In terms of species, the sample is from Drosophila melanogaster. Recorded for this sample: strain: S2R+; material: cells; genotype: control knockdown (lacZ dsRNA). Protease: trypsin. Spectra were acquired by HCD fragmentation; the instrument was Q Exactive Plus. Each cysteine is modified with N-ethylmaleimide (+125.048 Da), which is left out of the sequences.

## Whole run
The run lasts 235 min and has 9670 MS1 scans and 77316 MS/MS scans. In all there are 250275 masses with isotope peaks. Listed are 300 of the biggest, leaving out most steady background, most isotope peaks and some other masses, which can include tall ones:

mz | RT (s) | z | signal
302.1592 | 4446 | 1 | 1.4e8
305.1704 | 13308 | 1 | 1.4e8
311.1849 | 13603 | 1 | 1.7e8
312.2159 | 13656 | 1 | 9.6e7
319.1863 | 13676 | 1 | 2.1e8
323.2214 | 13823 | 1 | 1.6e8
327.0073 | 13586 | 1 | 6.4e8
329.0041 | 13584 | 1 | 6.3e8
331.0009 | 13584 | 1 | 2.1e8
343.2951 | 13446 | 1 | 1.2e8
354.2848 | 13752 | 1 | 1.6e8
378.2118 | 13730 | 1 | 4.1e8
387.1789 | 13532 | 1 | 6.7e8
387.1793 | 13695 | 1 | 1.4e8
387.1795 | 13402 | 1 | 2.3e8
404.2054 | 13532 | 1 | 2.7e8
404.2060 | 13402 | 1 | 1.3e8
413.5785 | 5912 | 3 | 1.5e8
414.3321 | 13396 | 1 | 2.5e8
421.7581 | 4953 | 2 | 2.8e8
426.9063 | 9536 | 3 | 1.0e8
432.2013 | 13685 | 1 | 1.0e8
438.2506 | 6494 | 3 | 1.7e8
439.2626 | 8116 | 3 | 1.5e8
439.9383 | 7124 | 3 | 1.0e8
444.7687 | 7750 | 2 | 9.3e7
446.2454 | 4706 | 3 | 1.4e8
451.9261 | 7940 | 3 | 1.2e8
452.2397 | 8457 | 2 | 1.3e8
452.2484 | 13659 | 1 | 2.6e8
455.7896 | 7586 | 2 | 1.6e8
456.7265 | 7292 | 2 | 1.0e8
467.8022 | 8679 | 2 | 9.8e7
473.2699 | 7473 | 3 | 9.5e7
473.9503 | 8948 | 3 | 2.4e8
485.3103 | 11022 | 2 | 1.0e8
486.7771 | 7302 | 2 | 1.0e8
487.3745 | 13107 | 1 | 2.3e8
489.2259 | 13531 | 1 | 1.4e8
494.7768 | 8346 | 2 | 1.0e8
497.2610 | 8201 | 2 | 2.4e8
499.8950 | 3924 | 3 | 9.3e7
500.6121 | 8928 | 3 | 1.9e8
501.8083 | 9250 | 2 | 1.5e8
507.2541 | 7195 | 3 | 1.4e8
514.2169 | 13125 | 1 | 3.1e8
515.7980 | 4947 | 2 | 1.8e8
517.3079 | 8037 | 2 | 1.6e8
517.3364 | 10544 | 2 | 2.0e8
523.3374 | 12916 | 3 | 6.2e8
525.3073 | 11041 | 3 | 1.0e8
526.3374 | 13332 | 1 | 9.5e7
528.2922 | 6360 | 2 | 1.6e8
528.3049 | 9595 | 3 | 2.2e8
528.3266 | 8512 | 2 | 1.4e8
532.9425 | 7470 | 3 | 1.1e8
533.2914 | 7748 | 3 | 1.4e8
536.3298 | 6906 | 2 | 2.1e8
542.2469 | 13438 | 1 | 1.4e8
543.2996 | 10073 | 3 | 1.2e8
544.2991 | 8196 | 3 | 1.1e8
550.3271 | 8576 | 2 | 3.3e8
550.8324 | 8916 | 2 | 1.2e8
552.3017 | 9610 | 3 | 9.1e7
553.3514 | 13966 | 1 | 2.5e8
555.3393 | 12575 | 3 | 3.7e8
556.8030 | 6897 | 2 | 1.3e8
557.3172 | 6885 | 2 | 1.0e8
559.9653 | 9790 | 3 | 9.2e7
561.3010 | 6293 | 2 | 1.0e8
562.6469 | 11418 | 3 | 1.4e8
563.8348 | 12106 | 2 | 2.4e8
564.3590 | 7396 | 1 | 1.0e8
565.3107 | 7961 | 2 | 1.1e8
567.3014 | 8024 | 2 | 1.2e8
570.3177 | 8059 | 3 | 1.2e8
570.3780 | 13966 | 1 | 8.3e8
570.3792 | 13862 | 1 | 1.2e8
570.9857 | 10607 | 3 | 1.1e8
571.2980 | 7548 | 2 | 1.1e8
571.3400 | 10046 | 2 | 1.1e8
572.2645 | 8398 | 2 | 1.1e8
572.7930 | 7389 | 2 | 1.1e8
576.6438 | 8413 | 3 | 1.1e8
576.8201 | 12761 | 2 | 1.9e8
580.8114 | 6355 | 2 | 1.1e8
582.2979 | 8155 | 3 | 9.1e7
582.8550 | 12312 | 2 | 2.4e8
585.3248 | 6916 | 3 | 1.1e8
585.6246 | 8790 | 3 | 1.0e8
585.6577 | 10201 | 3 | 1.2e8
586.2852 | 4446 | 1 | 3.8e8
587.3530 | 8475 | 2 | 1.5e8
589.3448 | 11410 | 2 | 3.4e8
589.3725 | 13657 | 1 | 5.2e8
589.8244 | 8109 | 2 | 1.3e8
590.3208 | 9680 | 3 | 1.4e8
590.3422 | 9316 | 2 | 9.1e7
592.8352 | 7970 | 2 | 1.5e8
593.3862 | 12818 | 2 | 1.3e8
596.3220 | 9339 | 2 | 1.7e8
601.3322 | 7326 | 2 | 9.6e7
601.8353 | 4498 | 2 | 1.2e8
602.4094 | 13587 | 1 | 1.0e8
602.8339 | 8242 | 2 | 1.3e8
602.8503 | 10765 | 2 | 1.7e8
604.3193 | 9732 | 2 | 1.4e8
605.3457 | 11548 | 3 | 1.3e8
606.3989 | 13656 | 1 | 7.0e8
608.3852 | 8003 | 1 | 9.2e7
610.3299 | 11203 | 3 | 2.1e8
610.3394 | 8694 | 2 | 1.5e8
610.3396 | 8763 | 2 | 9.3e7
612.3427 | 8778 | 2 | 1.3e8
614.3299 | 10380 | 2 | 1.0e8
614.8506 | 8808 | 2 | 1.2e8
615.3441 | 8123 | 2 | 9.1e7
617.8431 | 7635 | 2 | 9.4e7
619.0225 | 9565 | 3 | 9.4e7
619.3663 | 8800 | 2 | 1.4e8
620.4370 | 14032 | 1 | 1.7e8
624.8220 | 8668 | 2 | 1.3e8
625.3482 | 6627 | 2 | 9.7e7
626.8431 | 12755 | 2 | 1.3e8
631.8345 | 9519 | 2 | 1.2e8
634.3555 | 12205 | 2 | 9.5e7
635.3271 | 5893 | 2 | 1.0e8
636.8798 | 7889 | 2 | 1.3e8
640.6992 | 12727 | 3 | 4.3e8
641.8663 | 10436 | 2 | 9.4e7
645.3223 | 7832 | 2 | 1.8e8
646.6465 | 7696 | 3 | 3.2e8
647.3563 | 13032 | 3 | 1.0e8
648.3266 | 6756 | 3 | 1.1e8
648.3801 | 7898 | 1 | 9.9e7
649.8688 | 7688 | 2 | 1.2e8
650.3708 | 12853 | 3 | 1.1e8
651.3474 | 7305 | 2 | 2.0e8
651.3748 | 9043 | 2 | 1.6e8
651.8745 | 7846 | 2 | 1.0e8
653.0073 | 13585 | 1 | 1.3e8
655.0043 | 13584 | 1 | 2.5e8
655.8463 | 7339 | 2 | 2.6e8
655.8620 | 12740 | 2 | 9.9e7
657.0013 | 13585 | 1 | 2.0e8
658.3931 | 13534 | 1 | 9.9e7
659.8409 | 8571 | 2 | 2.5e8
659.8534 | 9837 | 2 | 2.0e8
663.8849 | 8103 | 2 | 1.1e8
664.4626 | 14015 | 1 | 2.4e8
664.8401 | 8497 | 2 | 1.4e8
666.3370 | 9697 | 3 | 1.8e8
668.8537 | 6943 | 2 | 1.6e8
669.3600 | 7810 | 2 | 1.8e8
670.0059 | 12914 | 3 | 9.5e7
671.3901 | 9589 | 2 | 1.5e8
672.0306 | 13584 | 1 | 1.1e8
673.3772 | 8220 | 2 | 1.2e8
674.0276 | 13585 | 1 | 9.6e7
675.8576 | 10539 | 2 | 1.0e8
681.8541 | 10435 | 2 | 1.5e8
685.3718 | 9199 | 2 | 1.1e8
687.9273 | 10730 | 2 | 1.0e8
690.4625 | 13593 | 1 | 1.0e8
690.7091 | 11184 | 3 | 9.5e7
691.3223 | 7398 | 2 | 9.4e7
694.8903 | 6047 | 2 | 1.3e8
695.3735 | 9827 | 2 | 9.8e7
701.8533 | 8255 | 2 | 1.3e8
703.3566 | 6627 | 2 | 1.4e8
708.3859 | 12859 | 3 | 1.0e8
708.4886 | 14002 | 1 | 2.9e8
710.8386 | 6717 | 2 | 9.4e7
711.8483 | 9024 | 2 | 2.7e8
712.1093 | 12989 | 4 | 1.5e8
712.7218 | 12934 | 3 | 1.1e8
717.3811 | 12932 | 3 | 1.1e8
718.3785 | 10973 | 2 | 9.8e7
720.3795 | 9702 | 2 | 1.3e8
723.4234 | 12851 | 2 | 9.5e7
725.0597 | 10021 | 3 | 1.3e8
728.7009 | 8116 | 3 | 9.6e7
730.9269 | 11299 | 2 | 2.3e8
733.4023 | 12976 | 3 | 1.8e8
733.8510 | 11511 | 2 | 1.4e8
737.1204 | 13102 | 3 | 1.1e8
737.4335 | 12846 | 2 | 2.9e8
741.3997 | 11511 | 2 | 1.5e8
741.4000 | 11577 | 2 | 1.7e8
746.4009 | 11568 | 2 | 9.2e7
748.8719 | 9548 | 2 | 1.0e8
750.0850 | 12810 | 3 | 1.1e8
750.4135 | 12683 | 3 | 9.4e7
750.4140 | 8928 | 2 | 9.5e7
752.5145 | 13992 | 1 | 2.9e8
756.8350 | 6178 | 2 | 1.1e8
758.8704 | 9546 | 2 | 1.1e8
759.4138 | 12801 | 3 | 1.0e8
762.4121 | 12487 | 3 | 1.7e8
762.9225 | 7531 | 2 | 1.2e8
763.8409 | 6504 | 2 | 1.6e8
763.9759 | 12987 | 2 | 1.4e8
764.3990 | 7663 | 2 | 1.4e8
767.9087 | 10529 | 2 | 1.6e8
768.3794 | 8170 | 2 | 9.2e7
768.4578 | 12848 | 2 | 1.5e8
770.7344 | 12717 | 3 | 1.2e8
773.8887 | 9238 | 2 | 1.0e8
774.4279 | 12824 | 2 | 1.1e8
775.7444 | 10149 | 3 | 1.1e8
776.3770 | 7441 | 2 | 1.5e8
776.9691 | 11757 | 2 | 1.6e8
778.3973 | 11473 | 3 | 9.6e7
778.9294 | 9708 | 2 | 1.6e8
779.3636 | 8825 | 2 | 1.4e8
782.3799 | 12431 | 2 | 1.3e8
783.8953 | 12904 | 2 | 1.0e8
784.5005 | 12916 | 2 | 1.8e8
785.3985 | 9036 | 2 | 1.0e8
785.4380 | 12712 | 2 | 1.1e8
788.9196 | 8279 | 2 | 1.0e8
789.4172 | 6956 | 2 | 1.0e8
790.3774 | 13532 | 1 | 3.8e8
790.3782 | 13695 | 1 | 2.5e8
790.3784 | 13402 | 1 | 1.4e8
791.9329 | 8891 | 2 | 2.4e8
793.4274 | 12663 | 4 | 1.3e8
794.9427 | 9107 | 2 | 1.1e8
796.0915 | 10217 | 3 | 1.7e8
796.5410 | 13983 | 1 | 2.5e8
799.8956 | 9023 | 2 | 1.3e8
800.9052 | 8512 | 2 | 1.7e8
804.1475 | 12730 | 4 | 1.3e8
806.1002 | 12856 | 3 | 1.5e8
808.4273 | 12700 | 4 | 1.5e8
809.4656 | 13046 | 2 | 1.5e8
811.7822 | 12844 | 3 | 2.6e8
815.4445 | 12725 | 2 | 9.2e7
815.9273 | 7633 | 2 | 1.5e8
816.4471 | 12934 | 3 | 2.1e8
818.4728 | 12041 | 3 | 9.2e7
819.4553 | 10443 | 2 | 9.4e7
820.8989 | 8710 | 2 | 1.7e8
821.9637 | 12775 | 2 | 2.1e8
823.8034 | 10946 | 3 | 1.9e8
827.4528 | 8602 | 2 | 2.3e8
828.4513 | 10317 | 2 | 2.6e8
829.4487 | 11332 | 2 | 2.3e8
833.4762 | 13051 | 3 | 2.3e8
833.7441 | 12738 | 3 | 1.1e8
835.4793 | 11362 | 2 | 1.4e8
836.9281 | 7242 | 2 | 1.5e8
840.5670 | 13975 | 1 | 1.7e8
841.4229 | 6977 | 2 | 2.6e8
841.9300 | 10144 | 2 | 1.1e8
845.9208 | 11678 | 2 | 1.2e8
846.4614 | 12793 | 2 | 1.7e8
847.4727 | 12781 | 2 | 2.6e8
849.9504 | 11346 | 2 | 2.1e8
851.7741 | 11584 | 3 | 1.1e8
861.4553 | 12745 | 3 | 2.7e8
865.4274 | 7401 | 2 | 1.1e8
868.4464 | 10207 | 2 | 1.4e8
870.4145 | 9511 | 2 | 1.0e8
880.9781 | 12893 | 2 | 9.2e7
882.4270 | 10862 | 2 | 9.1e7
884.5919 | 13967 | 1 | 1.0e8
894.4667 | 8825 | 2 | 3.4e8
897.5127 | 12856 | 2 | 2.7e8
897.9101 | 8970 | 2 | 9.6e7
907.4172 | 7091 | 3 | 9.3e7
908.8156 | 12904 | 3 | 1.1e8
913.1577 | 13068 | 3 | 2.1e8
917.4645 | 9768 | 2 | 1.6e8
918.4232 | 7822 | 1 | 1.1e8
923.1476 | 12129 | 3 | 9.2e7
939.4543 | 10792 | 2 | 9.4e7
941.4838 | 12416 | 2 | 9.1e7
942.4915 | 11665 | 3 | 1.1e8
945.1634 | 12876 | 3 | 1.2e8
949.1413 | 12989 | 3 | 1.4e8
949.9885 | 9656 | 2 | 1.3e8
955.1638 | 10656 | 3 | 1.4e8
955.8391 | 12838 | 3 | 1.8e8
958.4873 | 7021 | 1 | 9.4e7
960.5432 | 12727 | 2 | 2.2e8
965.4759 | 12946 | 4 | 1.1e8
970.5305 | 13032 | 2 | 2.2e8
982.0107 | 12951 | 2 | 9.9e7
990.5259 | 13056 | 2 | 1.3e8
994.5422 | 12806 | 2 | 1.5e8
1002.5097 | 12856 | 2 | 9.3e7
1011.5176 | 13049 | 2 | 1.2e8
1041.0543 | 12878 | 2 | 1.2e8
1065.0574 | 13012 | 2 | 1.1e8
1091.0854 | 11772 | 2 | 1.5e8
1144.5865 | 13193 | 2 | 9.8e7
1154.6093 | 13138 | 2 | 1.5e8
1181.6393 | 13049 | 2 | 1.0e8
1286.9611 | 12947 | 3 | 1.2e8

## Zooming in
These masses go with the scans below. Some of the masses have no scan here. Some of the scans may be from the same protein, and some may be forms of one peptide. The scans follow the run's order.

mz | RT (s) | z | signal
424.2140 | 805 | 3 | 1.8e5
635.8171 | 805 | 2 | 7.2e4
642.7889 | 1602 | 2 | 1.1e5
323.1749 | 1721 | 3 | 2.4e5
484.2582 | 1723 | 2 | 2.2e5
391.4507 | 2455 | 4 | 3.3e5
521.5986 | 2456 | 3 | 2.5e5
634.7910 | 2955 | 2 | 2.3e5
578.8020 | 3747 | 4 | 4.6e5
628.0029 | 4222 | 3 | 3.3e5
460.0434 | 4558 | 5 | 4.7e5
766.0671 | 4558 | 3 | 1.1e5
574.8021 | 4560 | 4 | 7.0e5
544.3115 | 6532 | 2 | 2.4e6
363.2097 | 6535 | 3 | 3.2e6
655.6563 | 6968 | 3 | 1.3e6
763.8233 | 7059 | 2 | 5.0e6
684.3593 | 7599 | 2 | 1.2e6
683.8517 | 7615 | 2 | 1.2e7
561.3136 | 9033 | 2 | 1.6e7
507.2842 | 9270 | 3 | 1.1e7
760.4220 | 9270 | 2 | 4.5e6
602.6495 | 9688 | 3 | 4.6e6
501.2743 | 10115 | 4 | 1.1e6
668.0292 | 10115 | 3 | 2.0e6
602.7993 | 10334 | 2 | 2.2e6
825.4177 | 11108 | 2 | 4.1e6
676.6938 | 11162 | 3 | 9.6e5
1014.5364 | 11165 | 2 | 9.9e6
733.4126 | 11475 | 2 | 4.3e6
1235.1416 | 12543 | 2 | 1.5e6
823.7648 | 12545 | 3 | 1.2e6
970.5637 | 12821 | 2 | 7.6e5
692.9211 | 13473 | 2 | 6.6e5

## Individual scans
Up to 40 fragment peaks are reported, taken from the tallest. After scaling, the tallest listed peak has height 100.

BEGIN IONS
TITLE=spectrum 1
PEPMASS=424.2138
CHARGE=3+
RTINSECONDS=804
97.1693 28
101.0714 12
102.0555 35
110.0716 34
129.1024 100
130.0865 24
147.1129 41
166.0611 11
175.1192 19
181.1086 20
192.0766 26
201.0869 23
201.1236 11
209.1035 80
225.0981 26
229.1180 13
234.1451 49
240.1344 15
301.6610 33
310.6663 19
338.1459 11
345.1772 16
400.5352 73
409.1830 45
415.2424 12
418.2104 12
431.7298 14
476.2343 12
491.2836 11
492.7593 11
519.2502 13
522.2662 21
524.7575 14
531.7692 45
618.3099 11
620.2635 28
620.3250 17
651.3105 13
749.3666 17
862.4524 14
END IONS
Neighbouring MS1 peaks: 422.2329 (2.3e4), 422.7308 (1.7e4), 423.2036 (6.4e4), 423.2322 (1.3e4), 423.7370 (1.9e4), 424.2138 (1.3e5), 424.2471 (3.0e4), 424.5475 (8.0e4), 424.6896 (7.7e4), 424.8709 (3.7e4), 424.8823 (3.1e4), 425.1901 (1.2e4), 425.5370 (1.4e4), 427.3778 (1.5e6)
Candidate: AHAEIEEKESK
Confidence: 99%
Ion assignments: 147.1129 -> y1 | 234.1451 -> y2 | 491.2836 -> y4 | 620.3250 -> y5 | 310.6663 -> y5 2+ | 749.3666 -> y6 | 862.4524 -> y7 | 431.7298 -> y7 2+ | 531.7692 -> y9 2+ | 400.5352 -> y10 3+ | 209.1035 -> b2 | 409.1830 -> b4 | 522.2662 -> b5 | 651.3105 -> b6 | 519.2502 -> b9 2+ | 129.1024 -> y1-H2O | 130.0865 -> y1-NH3 | 345.1772 -> y3-H2O | 301.6610 -> y5-H2O 2+ | 181.1086 -> a2 | 418.2104 -> precursor-H2O 3+ | 201.0869 -> internal AE | 338.1459 -> internal HAE | 102.0555 -> imm E | 110.0716 -> imm H

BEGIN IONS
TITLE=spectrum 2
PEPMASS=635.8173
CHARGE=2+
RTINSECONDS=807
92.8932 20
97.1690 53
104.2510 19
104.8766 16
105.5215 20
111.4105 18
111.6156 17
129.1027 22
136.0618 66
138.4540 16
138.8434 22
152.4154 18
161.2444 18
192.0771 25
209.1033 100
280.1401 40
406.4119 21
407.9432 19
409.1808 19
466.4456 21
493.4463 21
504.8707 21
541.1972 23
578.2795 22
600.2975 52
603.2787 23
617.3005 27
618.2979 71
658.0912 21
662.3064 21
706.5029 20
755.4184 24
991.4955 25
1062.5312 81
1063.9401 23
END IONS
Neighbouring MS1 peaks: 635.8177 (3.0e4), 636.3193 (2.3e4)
Candidate: AHAEIEEKESK
Confidence: 90%
Ion assignments: 991.4955 -> y8 | 1062.5312 -> y9 | 600.2975 -> y10 2+ | 209.1033 -> b2 | 280.1401 -> b3 | 409.1808 -> b4 | 129.1027 -> y1-H2O

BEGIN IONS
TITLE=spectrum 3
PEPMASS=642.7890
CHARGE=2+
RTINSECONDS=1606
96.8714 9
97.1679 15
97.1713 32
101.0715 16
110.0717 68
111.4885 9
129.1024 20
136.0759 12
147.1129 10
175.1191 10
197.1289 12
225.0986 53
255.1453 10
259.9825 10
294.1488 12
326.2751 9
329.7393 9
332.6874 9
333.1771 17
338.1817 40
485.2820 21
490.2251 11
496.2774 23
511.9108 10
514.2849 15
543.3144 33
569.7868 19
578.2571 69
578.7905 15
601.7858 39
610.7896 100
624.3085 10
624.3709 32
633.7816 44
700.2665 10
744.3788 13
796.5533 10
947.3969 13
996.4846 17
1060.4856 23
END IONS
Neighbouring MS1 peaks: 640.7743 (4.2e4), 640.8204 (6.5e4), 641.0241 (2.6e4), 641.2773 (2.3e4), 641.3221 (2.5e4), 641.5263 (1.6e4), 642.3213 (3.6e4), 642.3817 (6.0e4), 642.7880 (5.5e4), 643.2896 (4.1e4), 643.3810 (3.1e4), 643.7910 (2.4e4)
Candidate: HSIAGQM[Oxidation]SYM[Oxidation]K
Confidence: 90%
Ion assignments: 147.1129 -> y1 | 294.1488 -> y2 | 947.3969 -> y8 | 1060.4856 -> y9 | 225.0986 -> b2 | 338.1817 -> b3 | 129.1024 -> y1-H2O | 996.4846 -> y9-CH4SO | 610.7896 -> precursor-CH4SO 2+ | 633.7816 -> precursor-H2O 2+ | 101.0715 -> imm Q | 110.0717 -> imm H | 136.0759 -> imm Y

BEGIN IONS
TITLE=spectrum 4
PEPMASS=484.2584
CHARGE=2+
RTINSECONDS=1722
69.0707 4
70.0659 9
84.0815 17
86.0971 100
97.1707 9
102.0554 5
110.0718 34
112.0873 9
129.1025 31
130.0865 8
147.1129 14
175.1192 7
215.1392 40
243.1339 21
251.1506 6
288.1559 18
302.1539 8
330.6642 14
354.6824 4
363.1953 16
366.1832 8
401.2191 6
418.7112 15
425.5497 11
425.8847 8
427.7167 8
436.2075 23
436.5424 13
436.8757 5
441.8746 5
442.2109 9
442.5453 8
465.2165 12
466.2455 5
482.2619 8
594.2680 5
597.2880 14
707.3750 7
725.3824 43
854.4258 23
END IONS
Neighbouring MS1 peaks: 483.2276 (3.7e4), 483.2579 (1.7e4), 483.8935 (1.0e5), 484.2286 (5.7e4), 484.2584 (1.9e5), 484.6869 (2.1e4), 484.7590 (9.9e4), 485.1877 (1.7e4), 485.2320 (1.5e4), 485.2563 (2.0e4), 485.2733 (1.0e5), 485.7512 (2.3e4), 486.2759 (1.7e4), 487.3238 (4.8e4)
Candidate: IEKDFSTK
Confidence: 99%
Ion assignments: 147.1129 -> y1 | 482.2619 -> y4 | 597.2880 -> y5 | 725.3824 -> y6 | 363.1953 -> y6 2+ | 854.4258 -> y7 | 427.7167 -> y7 2+ | 243.1339 -> b2 | 129.1025 -> y1-H2O | 130.0865 -> y1-NH3 | 707.3750 -> y6-H2O | 354.6824 -> y6-NH3 2+ | 418.7112 -> y7-H2O 2+ | 215.1392 -> a2 | 84.0815 -> imm K-NH3 | 86.0971 -> imm L/I | 102.0554 -> imm E

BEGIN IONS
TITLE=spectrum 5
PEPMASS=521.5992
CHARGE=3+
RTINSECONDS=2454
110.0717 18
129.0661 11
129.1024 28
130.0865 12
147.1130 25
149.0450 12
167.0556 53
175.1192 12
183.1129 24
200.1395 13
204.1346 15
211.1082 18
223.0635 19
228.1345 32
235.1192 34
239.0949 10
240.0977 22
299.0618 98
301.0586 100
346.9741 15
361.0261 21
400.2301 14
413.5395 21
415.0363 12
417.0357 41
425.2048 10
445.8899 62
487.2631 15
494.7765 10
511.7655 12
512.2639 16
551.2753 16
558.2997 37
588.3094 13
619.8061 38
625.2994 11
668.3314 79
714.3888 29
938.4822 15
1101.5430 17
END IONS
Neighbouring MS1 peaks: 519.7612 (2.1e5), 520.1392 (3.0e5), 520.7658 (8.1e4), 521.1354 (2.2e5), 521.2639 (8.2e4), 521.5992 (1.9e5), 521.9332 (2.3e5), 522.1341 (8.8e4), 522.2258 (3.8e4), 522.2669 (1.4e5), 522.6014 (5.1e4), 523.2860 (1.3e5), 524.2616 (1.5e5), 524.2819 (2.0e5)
Candidate: LNPHYSHGVASPQR
Confidence: 99%
Ion assignments: 175.1192 -> y1 | 400.2301 -> y3 | 487.2631 -> y4 | 558.2997 -> y5 | 714.3888 -> y7 | 938.4822 -> y9 | 1101.5430 -> y10 | 551.2753 -> y10 2+ | 619.8061 -> y11 2+ | 413.5395 -> y11 3+ | 668.3314 -> y12 2+ | 445.8899 -> y12 3+ | 228.1345 -> b2 | 425.2048 -> b7 2+ | 211.1082 -> b2-NH3 | 200.1395 -> a2 | 110.0717 -> imm H

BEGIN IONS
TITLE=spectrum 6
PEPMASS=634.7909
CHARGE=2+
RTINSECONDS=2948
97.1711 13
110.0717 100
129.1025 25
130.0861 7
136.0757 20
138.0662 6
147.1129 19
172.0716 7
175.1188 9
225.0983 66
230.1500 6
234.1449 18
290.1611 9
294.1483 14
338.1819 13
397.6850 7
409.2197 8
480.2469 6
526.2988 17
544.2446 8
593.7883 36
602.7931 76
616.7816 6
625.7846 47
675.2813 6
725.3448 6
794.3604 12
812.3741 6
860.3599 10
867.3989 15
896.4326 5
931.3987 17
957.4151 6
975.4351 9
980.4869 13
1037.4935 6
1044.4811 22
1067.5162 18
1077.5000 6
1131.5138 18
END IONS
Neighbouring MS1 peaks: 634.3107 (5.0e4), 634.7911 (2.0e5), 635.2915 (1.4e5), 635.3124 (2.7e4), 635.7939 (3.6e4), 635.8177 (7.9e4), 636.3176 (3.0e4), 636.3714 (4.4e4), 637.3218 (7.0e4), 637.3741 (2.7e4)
Relative to scan 3, this peptide measures about 16.00 Da lighter. Shared peaks include scan 3's b2, b3, y1 and y2. Moved by the same mass: that scan's y8 to 931.3987, y9 to 1044.4811.
Candidate: HSIAGQMSYM[Oxidation]K
Confidence: 99%
Ion assignments: 147.1129 -> y1 | 294.1483 -> y2 | 544.2446 -> y4 | 675.2813 -> y5 | 860.3599 -> y7 | 931.3987 -> y8 | 1044.4811 -> y9 | 1131.5138 -> y10 | 225.0983 -> b2 | 338.1819 -> b3 | 409.2197 -> b4 | 725.3448 -> b7 | 812.3741 -> b8 | 975.4351 -> b9 | 129.1025 -> y1-H2O | 130.0861 -> y1-NH3 | 230.1500 -> y2-CH4SO | 480.2469 -> y4-CH4SO | 867.3989 -> y8-CH4SO | 980.4869 -> y9-CH4SO | 1067.5162 -> y10-CH4SO | 794.3604 -> b8-H2O | 397.6850 -> b8-H2O 2+ | 957.4151 -> b9-H2O | 602.7931 -> precursor-CH4SO 2+ | 625.7846 -> precursor-H2O 2+ | 110.0717 -> imm H | 136.0757 -> imm Y

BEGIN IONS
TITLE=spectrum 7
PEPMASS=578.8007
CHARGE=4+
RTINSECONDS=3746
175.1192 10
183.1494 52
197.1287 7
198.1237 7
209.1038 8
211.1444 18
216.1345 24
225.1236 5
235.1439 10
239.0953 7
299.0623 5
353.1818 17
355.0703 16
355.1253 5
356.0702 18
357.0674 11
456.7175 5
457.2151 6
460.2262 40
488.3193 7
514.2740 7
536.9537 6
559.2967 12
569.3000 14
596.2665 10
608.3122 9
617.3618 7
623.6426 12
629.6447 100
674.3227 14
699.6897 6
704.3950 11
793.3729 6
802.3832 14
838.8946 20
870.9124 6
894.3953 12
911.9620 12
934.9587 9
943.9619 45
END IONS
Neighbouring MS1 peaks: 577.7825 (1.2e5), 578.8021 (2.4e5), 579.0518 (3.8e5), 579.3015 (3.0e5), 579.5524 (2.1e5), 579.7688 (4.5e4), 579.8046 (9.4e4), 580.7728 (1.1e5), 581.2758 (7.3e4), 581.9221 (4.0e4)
Candidate: SKPIPIGAHHTVSGHEAM[Oxidation]DLAK
Confidence: 60%
Ion assignments: 793.3729 -> y7 | 838.8946 -> y16 2+ | 943.9619 -> y18 2+ | 629.6447 -> y18 3+ | 699.6897 -> y20 3+ | 216.1345 -> b2 | 456.7175 -> y8-H2O 2+ | 911.9620 -> y18-CH4SO 2+ | 934.9587 -> y18-H2O 2+ | 198.1237 -> b2-H2O | 457.2151 -> y8-H2O 2+ isotope

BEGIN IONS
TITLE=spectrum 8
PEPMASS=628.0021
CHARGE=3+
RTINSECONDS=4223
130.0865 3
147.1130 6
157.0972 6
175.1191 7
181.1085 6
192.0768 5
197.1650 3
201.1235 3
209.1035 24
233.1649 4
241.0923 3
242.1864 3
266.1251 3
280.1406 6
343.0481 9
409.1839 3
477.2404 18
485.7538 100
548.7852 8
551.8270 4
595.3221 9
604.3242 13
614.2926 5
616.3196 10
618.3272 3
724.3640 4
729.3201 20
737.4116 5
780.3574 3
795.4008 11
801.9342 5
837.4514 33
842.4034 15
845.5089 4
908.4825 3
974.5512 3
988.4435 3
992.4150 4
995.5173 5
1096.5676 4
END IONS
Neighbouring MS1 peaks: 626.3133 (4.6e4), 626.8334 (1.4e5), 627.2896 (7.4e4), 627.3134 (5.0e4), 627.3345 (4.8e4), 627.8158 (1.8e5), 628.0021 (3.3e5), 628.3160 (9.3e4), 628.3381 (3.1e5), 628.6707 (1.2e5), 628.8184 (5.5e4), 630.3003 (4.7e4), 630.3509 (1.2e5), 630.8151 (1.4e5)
Against scan 2, the neutral mass is about 611.36 Da heavier. Recurring here: that scan's b2, b3 and b4.
Candidate: AHAEIEEKESKLEQLK
Confidence: 90%
Ion assignments: 147.1130 -> y1 | 845.5089 -> y7 | 974.5512 -> y8 | 551.8270 -> y9 2+ | 737.4116 -> y12 2+ | 801.9342 -> y13 2+ | 837.4514 -> y14 2+ | 604.3242 -> y15 3+ | 209.1035 -> b2 | 280.1406 -> b3 | 409.1839 -> b4 | 780.3574 -> b7 | 130.0865 -> y1-NH3 | 242.1864 -> y2-H2O | 181.1085 -> a2
Further peaks fit a co-eluting peptide: GVTSLAEYKER (2+), giving 157.0972 -> b2 | 175.1191 -> y1 | 595.3221 -> y4 | 724.3640 -> y5 | 795.4008 -> y6 | 908.4825 -> y7 | 995.5173 -> y8 | 1096.5676 -> y9

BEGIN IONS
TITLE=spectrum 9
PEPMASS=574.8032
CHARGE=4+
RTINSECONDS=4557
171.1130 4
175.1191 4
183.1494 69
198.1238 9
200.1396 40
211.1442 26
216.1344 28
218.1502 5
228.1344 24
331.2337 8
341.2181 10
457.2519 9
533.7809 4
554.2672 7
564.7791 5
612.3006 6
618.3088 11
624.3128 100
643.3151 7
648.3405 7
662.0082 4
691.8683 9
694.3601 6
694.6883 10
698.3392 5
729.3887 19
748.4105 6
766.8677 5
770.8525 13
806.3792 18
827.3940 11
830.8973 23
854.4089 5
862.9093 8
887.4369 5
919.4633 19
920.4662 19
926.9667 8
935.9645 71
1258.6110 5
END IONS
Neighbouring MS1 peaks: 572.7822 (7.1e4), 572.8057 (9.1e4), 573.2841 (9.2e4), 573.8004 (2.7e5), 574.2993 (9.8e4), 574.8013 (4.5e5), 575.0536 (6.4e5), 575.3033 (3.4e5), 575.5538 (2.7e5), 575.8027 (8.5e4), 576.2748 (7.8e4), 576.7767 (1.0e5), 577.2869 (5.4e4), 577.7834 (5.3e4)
Candidate: SKPIPIGAHHTVSGHEAMDLAK
Confidence: 99%
Ion assignments: 218.1502 -> y2 | 331.2337 -> y3 | 648.3405 -> y6 | 1258.6110 -> y12 | 698.3392 -> y13 2+ | 766.8677 -> y14 2+ | 830.8973 -> y16 2+ | 554.2672 -> y16 3+ | 887.4369 -> y17 2+ | 935.9645 -> y18 2+ | 624.3128 -> y18 3+ | 662.0082 -> y19 3+ | 694.3601 -> y20 3+ | 216.1344 -> b2 | 200.1396 -> y2-H2O | 926.9667 -> y18-H2O 2+ | 198.1238 -> b2-H2O | 171.1130 -> internal IG | 183.1494 -> internal PI-CO | 211.1442 -> internal PI | 694.6883 -> y20 3+ isotope

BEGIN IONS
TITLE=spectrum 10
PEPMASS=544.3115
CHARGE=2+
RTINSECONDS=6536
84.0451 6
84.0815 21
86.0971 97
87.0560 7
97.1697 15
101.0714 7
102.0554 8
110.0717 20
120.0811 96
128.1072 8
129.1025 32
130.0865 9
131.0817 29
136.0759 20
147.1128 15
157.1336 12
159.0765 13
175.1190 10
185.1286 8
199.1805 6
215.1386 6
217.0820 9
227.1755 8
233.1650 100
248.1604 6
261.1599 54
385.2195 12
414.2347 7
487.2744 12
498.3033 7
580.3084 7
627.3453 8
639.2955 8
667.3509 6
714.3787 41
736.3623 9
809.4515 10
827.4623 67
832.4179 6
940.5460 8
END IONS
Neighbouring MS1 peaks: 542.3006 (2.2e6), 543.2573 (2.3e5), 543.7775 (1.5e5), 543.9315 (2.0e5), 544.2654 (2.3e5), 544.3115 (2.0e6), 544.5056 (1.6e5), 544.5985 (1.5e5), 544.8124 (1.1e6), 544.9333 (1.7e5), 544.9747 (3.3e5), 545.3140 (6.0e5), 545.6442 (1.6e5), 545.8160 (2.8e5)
Candidate: FLLSEIHTK
Confidence: 99%
Ion assignments: 147.1128 -> y1 | 248.1604 -> y2 | 385.2195 -> y3 | 498.3033 -> y4 | 627.3453 -> y5 | 714.3787 -> y6 | 827.4623 -> y7 | 414.2347 -> y7 2+ | 940.5460 -> y8 | 261.1599 -> b2 | 129.1025 -> y1-H2O | 130.0865 -> y1-NH3 | 809.4515 -> y7-H2O | 233.1650 -> a2 | 199.1805 -> internal LL-CO | 217.0820 -> internal SE | 227.1755 -> internal LL | 84.0451 -> imm E-H2O | 84.0815 -> imm K-NH3 | 86.0971 -> imm L/I | 102.0554 -> imm E | 110.0717 -> imm H | 120.0811 -> imm F

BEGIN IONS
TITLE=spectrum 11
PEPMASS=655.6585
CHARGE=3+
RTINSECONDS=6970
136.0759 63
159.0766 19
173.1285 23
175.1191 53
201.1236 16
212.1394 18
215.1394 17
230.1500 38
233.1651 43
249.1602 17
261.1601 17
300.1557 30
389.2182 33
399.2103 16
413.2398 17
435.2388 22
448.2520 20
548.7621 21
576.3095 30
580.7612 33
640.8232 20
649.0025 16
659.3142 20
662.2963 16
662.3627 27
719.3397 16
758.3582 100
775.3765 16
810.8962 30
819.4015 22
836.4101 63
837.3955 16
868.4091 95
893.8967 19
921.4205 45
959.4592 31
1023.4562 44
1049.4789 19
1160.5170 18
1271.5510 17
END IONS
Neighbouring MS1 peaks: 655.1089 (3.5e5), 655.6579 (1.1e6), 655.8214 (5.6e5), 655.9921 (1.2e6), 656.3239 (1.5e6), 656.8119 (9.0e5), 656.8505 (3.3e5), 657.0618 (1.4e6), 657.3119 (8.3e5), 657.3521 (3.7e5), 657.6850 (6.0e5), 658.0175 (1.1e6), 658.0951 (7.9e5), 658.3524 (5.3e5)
Candidate: TKDAILYHGETWDLM[Oxidation]R
Confidence: 99%
Ion assignments: 175.1191 -> y1 | 435.2388 -> y3 | 837.3955 -> y6 | 1023.4562 -> y8 | 1160.5170 -> y9 | 580.7612 -> y9 2+ | 662.2963 -> y10 2+ | 775.3765 -> y12 2+ | 810.8962 -> y13 2+ | 868.4091 -> y14 2+ | 230.1500 -> b2 | 959.4592 -> y8-CH4SO | 548.7621 -> y9-CH4SO 2+ | 836.4101 -> y14-CH4SO 2+ | 212.1394 -> b2-H2O | 300.1557 -> internal DAI | 413.2398 -> internal DAIL | 136.0759 -> imm Y

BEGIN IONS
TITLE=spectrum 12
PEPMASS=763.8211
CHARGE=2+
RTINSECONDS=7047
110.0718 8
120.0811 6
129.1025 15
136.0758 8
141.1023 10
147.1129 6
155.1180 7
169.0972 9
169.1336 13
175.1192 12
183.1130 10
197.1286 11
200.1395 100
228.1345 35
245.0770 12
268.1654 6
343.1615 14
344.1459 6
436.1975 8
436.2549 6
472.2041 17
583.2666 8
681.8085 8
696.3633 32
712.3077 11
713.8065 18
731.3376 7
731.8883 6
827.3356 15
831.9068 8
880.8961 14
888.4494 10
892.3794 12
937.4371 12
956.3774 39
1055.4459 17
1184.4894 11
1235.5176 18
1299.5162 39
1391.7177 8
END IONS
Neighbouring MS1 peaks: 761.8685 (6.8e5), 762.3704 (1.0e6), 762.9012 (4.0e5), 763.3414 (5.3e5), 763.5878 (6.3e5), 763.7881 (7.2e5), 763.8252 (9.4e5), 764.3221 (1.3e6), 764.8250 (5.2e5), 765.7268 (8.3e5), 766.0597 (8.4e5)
Candidate: NIDEVEDEFM[Oxidation]NR
Confidence: 90%
Ion assignments: 175.1192 -> y1 | 436.1975 -> y3 | 583.2666 -> y4 | 712.3077 -> y5 | 827.3356 -> y6 | 956.3774 -> y7 | 1055.4459 -> y8 | 1184.4894 -> y9 | 1299.5162 -> y10 | 228.1345 -> b2 | 343.1615 -> b3 | 472.2041 -> b4 | 892.3794 -> y7-CH4SO | 1235.5176 -> y10-CH4SO | 200.1395 -> a2 | 245.0770 -> internal DE | 344.1459 -> internal DEV | 120.0811 -> imm F

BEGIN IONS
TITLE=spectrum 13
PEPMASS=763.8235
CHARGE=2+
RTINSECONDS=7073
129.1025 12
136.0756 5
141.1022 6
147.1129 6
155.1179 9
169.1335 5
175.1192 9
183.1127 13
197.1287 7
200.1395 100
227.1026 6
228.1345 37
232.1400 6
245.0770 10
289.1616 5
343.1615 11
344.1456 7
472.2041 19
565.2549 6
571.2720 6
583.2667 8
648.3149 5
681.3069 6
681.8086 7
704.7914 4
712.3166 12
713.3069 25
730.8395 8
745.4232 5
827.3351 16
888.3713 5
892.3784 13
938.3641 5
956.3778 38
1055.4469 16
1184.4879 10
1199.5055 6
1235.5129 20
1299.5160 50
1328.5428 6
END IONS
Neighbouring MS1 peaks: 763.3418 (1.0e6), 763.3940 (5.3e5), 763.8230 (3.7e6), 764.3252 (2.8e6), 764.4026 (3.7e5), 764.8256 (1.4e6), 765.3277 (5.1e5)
The same precursor as scan 12 and at about the same time. Recurring here: that scan's b4, y1, y4, y6, y7, y8, y9 and y10.
Candidate: NIDEVEDEFM[Oxidation]NR
Confidence: 99%
Ion assignments: 175.1192 -> y1 | 289.1616 -> y2 | 583.2667 -> y4 | 827.3351 -> y6 | 956.3778 -> y7 | 1055.4469 -> y8 | 1184.4879 -> y9 | 1299.5160 -> y10 | 228.1345 -> b2 | 343.1615 -> b3 | 472.2041 -> b4 | 571.2720 -> b5 | 565.2549 -> y4-H2O | 648.3149 -> y5-CH4SO | 892.3784 -> y7-CH4SO | 938.3641 -> y7-H2O | 1235.5129 -> y10-CH4SO | 200.1395 -> a2 | 245.0770 -> internal DE | 344.1456 -> internal DEV

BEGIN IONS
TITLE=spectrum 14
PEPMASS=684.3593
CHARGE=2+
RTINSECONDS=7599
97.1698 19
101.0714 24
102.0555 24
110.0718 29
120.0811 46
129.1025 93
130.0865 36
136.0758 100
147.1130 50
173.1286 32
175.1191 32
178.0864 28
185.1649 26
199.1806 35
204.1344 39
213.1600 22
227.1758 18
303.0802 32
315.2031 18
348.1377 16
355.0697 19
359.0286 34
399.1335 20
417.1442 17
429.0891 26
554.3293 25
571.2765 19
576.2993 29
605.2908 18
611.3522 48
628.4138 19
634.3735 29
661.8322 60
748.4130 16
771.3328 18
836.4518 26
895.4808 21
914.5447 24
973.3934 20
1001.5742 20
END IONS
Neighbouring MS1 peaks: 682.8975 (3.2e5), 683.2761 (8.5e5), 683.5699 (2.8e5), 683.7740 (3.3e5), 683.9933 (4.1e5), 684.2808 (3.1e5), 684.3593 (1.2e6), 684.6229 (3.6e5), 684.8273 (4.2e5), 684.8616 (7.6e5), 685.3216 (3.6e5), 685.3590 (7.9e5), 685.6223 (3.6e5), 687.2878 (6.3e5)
Candidate: SDYSGTQGLGLLR with an M+1 precursor
Confidence: 60%
Ion assignments: 175.1191 -> y1 | 628.4138 -> y6 | 914.5447 -> y9 | 1001.5742 -> y10 | 101.0714 -> imm Q | 136.0758 -> imm Y

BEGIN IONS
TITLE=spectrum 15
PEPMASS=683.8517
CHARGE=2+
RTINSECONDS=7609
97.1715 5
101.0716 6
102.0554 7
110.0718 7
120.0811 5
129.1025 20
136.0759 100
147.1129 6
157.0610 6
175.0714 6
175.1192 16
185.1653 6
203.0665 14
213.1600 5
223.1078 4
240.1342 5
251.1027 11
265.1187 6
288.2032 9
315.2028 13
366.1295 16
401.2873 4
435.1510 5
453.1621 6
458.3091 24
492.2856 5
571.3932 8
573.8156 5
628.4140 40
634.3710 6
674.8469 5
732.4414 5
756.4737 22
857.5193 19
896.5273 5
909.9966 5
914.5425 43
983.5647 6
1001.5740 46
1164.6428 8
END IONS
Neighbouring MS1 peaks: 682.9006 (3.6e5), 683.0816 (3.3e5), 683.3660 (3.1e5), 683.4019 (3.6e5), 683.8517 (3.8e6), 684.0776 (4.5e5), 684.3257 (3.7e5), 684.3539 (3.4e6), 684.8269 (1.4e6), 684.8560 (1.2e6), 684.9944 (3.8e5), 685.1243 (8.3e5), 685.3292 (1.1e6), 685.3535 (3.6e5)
Candidate: SDYSGTQGLGLLR
Confidence: 99%
Ion assignments: 175.1192 -> y1 | 288.2032 -> y2 | 401.2873 -> y3 | 458.3091 -> y4 | 571.3932 -> y5 | 628.4140 -> y6 | 756.4737 -> y7 | 857.5193 -> y8 | 914.5425 -> y9 | 1001.5740 -> y10 | 1164.6428 -> y11 | 203.0665 -> b2 | 366.1295 -> b3 | 453.1621 -> b4 | 896.5273 -> y9-H2O | 983.5647 -> y10-H2O | 492.2856 -> y10-H2O 2+ | 573.8156 -> y11-H2O 2+ | 435.1510 -> b4-H2O | 175.0714 -> a2 | 674.8469 -> precursor-H2O 2+ | 223.1078 -> internal YS-CO | 251.1027 -> internal YS | 101.0716 -> imm Q | 136.0759 -> imm Y

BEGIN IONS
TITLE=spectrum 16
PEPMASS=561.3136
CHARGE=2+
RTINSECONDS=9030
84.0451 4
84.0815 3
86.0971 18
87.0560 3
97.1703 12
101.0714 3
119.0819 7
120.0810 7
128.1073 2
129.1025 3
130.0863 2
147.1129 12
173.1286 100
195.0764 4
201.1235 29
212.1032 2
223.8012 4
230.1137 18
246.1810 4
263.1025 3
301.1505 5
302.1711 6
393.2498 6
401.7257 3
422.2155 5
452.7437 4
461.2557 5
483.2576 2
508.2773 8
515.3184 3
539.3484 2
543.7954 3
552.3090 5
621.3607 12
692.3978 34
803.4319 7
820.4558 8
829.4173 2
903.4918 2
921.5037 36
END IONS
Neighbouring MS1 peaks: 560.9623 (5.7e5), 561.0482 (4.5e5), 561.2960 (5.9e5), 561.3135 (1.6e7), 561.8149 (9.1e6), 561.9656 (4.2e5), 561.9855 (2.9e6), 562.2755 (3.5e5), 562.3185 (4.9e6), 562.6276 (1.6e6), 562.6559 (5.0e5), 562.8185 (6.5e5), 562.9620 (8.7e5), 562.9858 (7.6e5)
Candidate: SITQALDFVK
Confidence: 99%
Ion assignments: 147.1129 -> y1 | 246.1810 -> y2 | 393.2498 -> y3 | 508.2773 -> y4 | 621.3607 -> y5 | 692.3978 -> y6 | 820.4558 -> y7 | 921.5037 -> y8 | 461.2557 -> y8 2+ | 201.1235 -> b2 | 302.1711 -> b3 | 129.1025 -> y1-H2O | 130.0863 -> y1-NH3 | 803.4319 -> y7-NH3 | 401.7257 -> y7-H2O 2+ | 903.4918 -> y8-H2O | 452.7437 -> y8-NH3 2+ | 483.2576 -> b5-H2O | 173.1286 -> a2 | 552.3090 -> precursor-H2O 2+ | 212.1032 -> internal TQ-H2O | 230.1137 -> internal TQ | 263.1025 -> internal DF | 301.1505 -> internal TQA | 84.0451 -> imm Q-NH3 | 84.0815 -> imm K-NH3 | 86.0971 -> imm L/I | 101.0714 -> imm Q | 120.0810 -> imm F

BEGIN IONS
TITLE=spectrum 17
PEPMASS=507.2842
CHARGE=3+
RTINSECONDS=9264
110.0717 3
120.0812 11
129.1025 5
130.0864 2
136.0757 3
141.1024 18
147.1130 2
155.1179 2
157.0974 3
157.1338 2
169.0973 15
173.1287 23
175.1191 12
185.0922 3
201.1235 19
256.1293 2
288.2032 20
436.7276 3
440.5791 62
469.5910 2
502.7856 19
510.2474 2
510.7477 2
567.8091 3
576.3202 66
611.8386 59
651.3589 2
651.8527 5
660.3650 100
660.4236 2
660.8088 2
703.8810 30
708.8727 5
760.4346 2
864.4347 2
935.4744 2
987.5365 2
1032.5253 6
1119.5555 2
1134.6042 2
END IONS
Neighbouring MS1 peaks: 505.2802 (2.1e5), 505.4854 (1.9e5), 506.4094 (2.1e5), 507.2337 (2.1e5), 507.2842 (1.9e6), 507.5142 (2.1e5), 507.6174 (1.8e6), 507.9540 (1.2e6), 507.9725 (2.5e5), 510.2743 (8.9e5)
Candidate: ISPAFGFNRLELR
Confidence: 99%
Ion assignments: 175.1191 -> y1 | 288.2032 -> y2 | 502.7856 -> y8 2+ | 576.3202 -> y9 2+ | 611.8386 -> y10 2+ | 660.3650 -> y11 2+ | 440.5791 -> y11 3+ | 703.8810 -> y12 2+ | 469.5910 -> y12 3+ | 201.1235 -> b2 | 987.5365 -> y8-NH3 | 1134.6042 -> y9-NH3 | 567.8091 -> y9-NH3 2+ | 651.3589 -> y11-H2O 2+ | 651.8527 -> y11-NH3 2+ | 173.1287 -> a2 | 141.1024 -> internal PA-CO | 157.0974 -> internal SP-CO | 169.0973 -> internal PA | 185.0922 -> internal SP | 256.1293 -> internal SPA | 120.0812 -> imm F

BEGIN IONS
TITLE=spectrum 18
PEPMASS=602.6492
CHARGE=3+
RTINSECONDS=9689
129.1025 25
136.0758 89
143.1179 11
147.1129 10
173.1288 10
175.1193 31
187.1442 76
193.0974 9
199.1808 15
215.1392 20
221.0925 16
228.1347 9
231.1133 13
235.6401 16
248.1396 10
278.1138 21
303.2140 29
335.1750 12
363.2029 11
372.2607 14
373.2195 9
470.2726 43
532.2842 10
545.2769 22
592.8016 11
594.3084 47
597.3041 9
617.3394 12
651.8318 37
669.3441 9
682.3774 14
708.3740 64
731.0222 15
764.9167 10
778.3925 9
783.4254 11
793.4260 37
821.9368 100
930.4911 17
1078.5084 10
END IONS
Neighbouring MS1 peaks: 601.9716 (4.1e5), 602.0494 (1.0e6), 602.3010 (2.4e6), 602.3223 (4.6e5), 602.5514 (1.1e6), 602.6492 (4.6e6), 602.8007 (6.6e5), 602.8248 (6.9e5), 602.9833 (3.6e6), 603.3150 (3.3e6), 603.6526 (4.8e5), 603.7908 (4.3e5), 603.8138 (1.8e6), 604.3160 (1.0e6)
Candidate: YGGLLNVVTDEQWRR
Confidence: 98%
Ion assignments: 175.1193 -> y1 | 545.2769 -> y8 2+ | 651.8318 -> y10 2+ | 708.3740 -> y11 2+ | 764.9167 -> y12 2+ | 793.4260 -> y13 2+ | 821.9368 -> y14 2+ | 221.0925 -> b2 | 278.1138 -> b3 | 193.0974 -> a2 | 228.1347 -> internal LN | 136.0758 -> imm Y

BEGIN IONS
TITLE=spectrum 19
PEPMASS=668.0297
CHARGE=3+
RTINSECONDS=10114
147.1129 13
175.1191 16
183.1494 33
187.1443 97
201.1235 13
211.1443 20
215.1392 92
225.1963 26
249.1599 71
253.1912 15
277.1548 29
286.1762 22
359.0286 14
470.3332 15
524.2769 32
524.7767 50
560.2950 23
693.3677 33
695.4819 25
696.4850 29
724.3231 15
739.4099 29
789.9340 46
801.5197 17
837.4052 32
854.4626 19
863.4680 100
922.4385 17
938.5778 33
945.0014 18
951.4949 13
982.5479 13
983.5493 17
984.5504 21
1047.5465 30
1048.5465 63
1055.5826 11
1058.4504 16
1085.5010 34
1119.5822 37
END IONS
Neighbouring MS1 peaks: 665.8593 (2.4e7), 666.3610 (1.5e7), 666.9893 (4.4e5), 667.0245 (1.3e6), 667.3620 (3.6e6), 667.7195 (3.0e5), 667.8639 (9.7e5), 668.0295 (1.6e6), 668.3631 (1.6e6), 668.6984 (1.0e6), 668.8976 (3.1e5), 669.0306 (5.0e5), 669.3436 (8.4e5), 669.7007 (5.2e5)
Candidate: LYFTSESHVHSLLTVLR
Confidence: 90%
Ion assignments: 175.1191 -> y1 | 801.5197 -> y7 | 938.5778 -> y8 | 739.4099 -> y13 2+ | 789.9340 -> y14 2+ | 863.4680 -> y15 2+ | 945.0014 -> y16 2+ | 277.1548 -> b2 | 854.4626 -> y15-H2O 2+ | 249.1599 -> a2

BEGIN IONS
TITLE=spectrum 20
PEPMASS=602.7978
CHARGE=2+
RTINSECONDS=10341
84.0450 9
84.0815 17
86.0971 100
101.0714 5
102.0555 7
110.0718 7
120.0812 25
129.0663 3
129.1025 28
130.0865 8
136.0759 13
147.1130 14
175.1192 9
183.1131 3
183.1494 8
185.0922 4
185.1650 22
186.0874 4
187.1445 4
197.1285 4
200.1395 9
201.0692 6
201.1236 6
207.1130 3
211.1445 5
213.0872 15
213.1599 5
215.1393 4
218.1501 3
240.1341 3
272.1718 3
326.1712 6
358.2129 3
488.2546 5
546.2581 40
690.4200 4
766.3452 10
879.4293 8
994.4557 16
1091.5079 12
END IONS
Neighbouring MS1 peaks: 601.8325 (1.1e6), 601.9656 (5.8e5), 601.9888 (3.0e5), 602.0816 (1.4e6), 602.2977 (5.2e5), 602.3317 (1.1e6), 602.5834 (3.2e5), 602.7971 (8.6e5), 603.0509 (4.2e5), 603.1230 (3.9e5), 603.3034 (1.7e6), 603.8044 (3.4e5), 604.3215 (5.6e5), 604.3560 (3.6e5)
Candidate: IPDIYDCIK
Confidence: 99%
Ion assignments: 147.1130 -> y1 | 488.2546 -> y3 | 766.3452 -> y5 | 879.4293 -> y6 | 994.4557 -> y7 | 1091.5079 -> y8 | 546.2581 -> y8 2+ | 211.1445 -> b2 | 326.1712 -> b3 | 129.1025 -> y1-H2O | 130.0865 -> y1-NH3 | 183.1494 -> a2 | 185.0922 -> internal PD-CO | 213.0872 -> internal PD | 84.0815 -> imm K-NH3 | 86.0971 -> imm L/I | 136.0759 -> imm Y

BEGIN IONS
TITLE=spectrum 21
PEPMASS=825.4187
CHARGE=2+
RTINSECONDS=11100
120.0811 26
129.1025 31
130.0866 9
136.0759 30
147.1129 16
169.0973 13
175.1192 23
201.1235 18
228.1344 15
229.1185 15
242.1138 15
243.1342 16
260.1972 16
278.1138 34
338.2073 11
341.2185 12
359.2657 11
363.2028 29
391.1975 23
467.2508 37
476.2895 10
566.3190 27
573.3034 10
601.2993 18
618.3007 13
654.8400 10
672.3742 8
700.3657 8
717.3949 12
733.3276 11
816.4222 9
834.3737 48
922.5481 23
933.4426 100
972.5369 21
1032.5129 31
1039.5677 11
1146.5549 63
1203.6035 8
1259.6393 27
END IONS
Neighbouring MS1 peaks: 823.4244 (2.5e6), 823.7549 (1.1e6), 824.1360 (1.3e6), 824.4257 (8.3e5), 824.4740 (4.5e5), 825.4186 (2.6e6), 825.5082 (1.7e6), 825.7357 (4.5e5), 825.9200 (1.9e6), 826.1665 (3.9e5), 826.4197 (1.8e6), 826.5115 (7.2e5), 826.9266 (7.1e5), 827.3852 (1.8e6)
Candidate: YGGLLNVVTDEQWR
Confidence: 99%
Ion assignments: 175.1192 -> y1 | 618.3007 -> y4 | 733.3276 -> y5 | 834.3737 -> y6 | 933.4426 -> y7 | 1032.5129 -> y8 | 1146.5549 -> y9 | 1259.6393 -> y10 | 278.1138 -> b3 | 391.1975 -> b4 | 717.3949 -> b7 | 601.2993 -> b6-NH3 | 700.3657 -> b7-NH3 | 363.2028 -> a4 | 201.1235 -> internal VT | 228.1344 -> internal LN | 341.2185 -> internal LLN | 136.0759 -> imm Y

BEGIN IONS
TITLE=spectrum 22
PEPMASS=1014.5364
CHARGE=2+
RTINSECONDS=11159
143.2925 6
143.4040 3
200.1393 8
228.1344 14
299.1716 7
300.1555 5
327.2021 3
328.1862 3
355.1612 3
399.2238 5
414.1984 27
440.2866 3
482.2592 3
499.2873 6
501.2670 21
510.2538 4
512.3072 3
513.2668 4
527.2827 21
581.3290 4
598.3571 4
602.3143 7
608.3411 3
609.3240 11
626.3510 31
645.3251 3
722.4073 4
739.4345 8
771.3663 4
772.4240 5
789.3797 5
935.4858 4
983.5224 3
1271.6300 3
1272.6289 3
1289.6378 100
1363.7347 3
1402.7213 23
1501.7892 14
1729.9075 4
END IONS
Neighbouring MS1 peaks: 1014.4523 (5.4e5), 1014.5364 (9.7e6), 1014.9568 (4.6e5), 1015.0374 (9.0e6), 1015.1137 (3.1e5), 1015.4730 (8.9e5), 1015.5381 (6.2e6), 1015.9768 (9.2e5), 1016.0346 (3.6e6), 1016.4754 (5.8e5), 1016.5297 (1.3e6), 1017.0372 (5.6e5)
Candidate: NLADIVIPQEYGLTPQEK
Confidence: 99%
Ion assignments: 501.2670 -> y4 | 602.3143 -> y5 | 772.4240 -> y7 | 935.4858 -> y8 | 1289.6378 -> y11 | 645.3251 -> y11 2+ | 1402.7213 -> y12 | 1501.7892 -> y13 | 1729.9075 -> y15 | 228.1344 -> b2 | 299.1716 -> b3 | 414.1984 -> b4 | 527.2827 -> b5 | 626.3510 -> b6 | 739.4345 -> b7 | 1271.6300 -> y11-H2O | 510.2538 -> b5-NH3 | 608.3411 -> b6-H2O | 609.3240 -> b6-NH3 | 722.4073 -> b7-NH3 | 200.1393 -> a2 | 499.2873 -> a5 | 598.3571 -> a6 | 300.1555 -> internal LAD | 328.1862 -> internal DIV | 355.1612 -> internal PQE | 399.2238 -> internal ADIV | 1272.6289 -> y11-H2O isotope

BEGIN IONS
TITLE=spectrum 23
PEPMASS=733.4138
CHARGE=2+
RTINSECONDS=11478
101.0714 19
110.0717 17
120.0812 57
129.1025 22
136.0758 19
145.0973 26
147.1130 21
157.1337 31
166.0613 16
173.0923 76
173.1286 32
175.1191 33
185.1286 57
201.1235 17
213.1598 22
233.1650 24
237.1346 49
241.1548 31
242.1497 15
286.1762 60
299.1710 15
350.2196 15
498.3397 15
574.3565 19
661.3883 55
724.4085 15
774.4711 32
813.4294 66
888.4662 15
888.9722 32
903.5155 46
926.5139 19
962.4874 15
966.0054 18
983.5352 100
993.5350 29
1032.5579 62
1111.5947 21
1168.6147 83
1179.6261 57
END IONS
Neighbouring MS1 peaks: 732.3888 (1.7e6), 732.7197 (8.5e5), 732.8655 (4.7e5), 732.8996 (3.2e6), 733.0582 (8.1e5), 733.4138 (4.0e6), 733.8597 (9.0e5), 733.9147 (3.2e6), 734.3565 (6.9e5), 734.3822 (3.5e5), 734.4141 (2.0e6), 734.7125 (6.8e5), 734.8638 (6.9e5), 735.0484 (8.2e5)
Candidate: LAIGQGICSPLLR
Confidence: 99%
Ion assignments: 175.1191 -> y1 | 498.3397 -> y4 | 813.4294 -> y6 | 926.5139 -> y7 | 983.5352 -> y8 | 1111.5947 -> y9 | 1168.6147 -> y10 | 185.1286 -> b2 | 157.1337 -> a2 | 724.4085 -> precursor-H2O 2+ | 242.1497 -> internal AIG | 299.1710 -> internal IGQ | 101.0714 -> imm Q

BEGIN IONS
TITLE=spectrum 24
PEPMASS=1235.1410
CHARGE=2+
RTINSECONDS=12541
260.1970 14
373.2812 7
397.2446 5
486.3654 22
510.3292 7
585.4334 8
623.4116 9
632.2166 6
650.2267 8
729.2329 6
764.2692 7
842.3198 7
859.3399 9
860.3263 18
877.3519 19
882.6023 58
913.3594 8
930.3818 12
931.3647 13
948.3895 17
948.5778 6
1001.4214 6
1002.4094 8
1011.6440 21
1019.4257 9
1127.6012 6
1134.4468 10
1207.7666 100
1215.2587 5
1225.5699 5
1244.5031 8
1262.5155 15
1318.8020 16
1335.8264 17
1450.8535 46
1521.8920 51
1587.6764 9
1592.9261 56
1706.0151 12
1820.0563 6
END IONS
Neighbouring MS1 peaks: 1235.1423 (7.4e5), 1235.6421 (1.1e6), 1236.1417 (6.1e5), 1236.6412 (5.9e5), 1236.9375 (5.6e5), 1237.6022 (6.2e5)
Candidate: GSSSDDTNLAADQPVEPSLVLILK
Confidence: 99%
Ion assignments: 260.1970 -> y2 | 373.2812 -> y3 | 486.3654 -> y4 | 585.4334 -> y5 | 882.6023 -> y8 | 1011.6440 -> y9 | 1207.7666 -> y11 | 1335.8264 -> y12 | 1450.8535 -> y13 | 1521.8920 -> y14 | 1592.9261 -> y15 | 1706.0151 -> y16 | 1820.0563 -> y17 | 650.2267 -> b7 | 764.2692 -> b8 | 877.3519 -> b9 | 948.3895 -> b10 | 1019.4257 -> b11 | 1134.4468 -> b12 | 1262.5155 -> b13 | 1587.6764 -> b16 | 1318.8020 -> y12-NH3 | 632.2166 -> b7-H2O | 859.3399 -> b9-H2O | 860.3263 -> b9-NH3 | 930.3818 -> b10-H2O | 931.3647 -> b10-NH3 | 1001.4214 -> b11-H2O | 1002.4094 -> b11-NH3 | 1244.5031 -> b13-H2O | 397.2446 -> internal PSLV | 510.3292 -> internal PSLVL | 623.4116 -> internal PSLVLI

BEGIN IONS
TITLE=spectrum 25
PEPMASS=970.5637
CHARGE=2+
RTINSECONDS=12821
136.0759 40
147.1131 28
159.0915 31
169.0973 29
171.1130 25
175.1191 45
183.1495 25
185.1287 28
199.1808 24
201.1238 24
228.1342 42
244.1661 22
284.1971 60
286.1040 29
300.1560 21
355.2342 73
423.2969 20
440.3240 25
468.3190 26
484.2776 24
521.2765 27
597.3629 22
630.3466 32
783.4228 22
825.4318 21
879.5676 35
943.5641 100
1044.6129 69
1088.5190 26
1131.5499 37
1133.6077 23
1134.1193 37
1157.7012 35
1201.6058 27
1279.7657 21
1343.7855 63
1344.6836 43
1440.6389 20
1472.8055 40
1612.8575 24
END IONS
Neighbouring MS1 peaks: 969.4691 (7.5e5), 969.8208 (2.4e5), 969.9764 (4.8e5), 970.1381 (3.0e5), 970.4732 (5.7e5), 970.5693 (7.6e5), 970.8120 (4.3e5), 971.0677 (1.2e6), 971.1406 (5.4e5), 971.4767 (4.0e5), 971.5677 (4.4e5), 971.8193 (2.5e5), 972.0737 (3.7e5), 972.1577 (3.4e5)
Candidate: GLLALEGELTPILVQM[Oxidation]VK
Confidence: 99%
Ion assignments: 147.1131 -> y1 | 521.2765 -> y4 | 943.5641 -> y8 | 1044.6129 -> y9 | 1157.7012 -> y10 | 1472.8055 -> y13 | 171.1130 -> b2 | 284.1971 -> b3 | 355.2342 -> b4 | 468.3190 -> b5 | 597.3629 -> b6 | 783.4228 -> b8 | 879.5676 -> y8-CH4SO | 1279.7657 -> y12-CH4SO | 440.3240 -> a5 | 185.1287 -> internal LA | 228.1342 -> internal VQ | 300.1560 -> internal LEG | 423.2969 -> internal PILV

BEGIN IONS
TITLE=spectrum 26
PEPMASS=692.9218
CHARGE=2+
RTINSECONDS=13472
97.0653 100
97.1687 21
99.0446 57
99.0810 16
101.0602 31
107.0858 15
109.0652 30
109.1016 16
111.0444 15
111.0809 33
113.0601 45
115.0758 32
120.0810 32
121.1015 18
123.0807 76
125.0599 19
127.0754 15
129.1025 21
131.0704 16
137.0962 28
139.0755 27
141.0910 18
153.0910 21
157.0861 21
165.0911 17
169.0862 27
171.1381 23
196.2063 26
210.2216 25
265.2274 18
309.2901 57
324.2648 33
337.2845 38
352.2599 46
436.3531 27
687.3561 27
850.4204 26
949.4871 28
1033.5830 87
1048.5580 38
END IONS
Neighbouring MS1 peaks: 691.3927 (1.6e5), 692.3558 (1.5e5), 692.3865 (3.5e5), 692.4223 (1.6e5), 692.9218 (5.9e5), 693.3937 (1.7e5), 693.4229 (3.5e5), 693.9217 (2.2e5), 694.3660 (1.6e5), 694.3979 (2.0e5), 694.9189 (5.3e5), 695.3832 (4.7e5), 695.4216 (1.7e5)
Candidate: not identified

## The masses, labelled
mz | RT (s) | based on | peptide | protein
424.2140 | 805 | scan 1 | AHAEIEEKESK | l(1)G0196
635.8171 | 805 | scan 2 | AHAEIEEKESK | l(1)G0196
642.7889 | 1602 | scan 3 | HSIAGQM[Oxidation]SYM[Oxidation]K | l(1)G0196
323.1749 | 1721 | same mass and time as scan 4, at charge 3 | IEKDFSTK | l(1)G0196
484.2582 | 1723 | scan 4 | IEKDFSTK | l(1)G0196
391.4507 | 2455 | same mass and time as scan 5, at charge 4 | LNPHYSHGVASPQR | l(1)G0196
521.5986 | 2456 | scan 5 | LNPHYSHGVASPQR | l(1)G0196
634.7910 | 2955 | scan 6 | HSIAGQMSYM[Oxidation]K | l(1)G0196
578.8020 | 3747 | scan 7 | SKPIPIGAHHTVSGHEAM[Oxidation]DLAK (uncertain) | l(1)G0196, if the peptide is right
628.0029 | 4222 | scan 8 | AHAEIEEKESKLEQLK | l(1)G0196
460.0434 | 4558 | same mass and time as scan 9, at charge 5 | SKPIPIGAHHTVSGHEAMDLAK | l(1)G0196
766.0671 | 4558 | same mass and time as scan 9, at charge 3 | SKPIPIGAHHTVSGHEAMDLAK | l(1)G0196
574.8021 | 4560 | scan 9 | SKPIPIGAHHTVSGHEAMDLAK | l(1)G0196
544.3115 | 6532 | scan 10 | FLLSEIHTK | l(1)G0196
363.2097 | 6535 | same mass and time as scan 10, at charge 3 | FLLSEIHTK | l(1)G0196
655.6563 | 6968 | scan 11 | TKDAILYHGETWDLM[Oxidation]R | l(1)G0196
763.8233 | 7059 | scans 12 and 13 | NIDEVEDEFM[Oxidation]NR | l(1)G0196
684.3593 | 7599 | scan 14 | SDYSGTQGLGLLR with an M+1 precursor (uncertain) | l(1)G0196, if the peptide is right
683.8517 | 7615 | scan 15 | SDYSGTQGLGLLR | l(1)G0196
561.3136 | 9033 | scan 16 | SITQALDFVK | l(1)G0196
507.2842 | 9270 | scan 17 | ISPAFGFNRLELR | l(1)G0196
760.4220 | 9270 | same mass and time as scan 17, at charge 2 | ISPAFGFNRLELR | l(1)G0196
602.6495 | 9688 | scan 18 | YGGLLNVVTDEQWRR | l(1)G0196
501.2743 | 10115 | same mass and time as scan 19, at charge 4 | LYFTSESHVHSLLTVLR | l(1)G0196
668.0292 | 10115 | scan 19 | LYFTSESHVHSLLTVLR | l(1)G0196
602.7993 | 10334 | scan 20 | IPDIYDCIK | l(1)G0196
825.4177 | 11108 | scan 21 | YGGLLNVVTDEQWR | l(1)G0196
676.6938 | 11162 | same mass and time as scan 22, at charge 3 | NLADIVIPQEYGLTPQEK | l(1)G0196
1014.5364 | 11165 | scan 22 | NLADIVIPQEYGLTPQEK | l(1)G0196
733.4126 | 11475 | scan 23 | LAIGQGICSPLLR | l(1)G0196
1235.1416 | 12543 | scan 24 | GSSSDDTNLAADQPVEPSLVLILK | l(1)G0196
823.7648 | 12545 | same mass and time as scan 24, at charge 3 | GSSSDDTNLAADQPVEPSLVLILK | l(1)G0196
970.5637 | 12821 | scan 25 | GLLALEGELTPILVQM[Oxidation]VK | l(1)G0196
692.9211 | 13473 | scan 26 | no label | -

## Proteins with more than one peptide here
- Scans 1, 2, 3, 4, 5, 6, 8, 9, 10, 11, 12, 13, 15, 16, 17, 18, 19, 20, 21, 22, 23, 24 and 25: 20 peptides of Inositol hexakisphosphate and diphosphoinositol-pentakisphosphate kinase (l(1)G0196, Q9VR59). These scans cover residues 462-486, 514-537, 568-580, 609-626, 676-685, 714-729, 735-742, 751-759, 783-813, 822-847, 853-884, 1000-1012, 1018-1039 and 1116-1126 of its 1696 residues. Scans 7 and 14 may belong here too.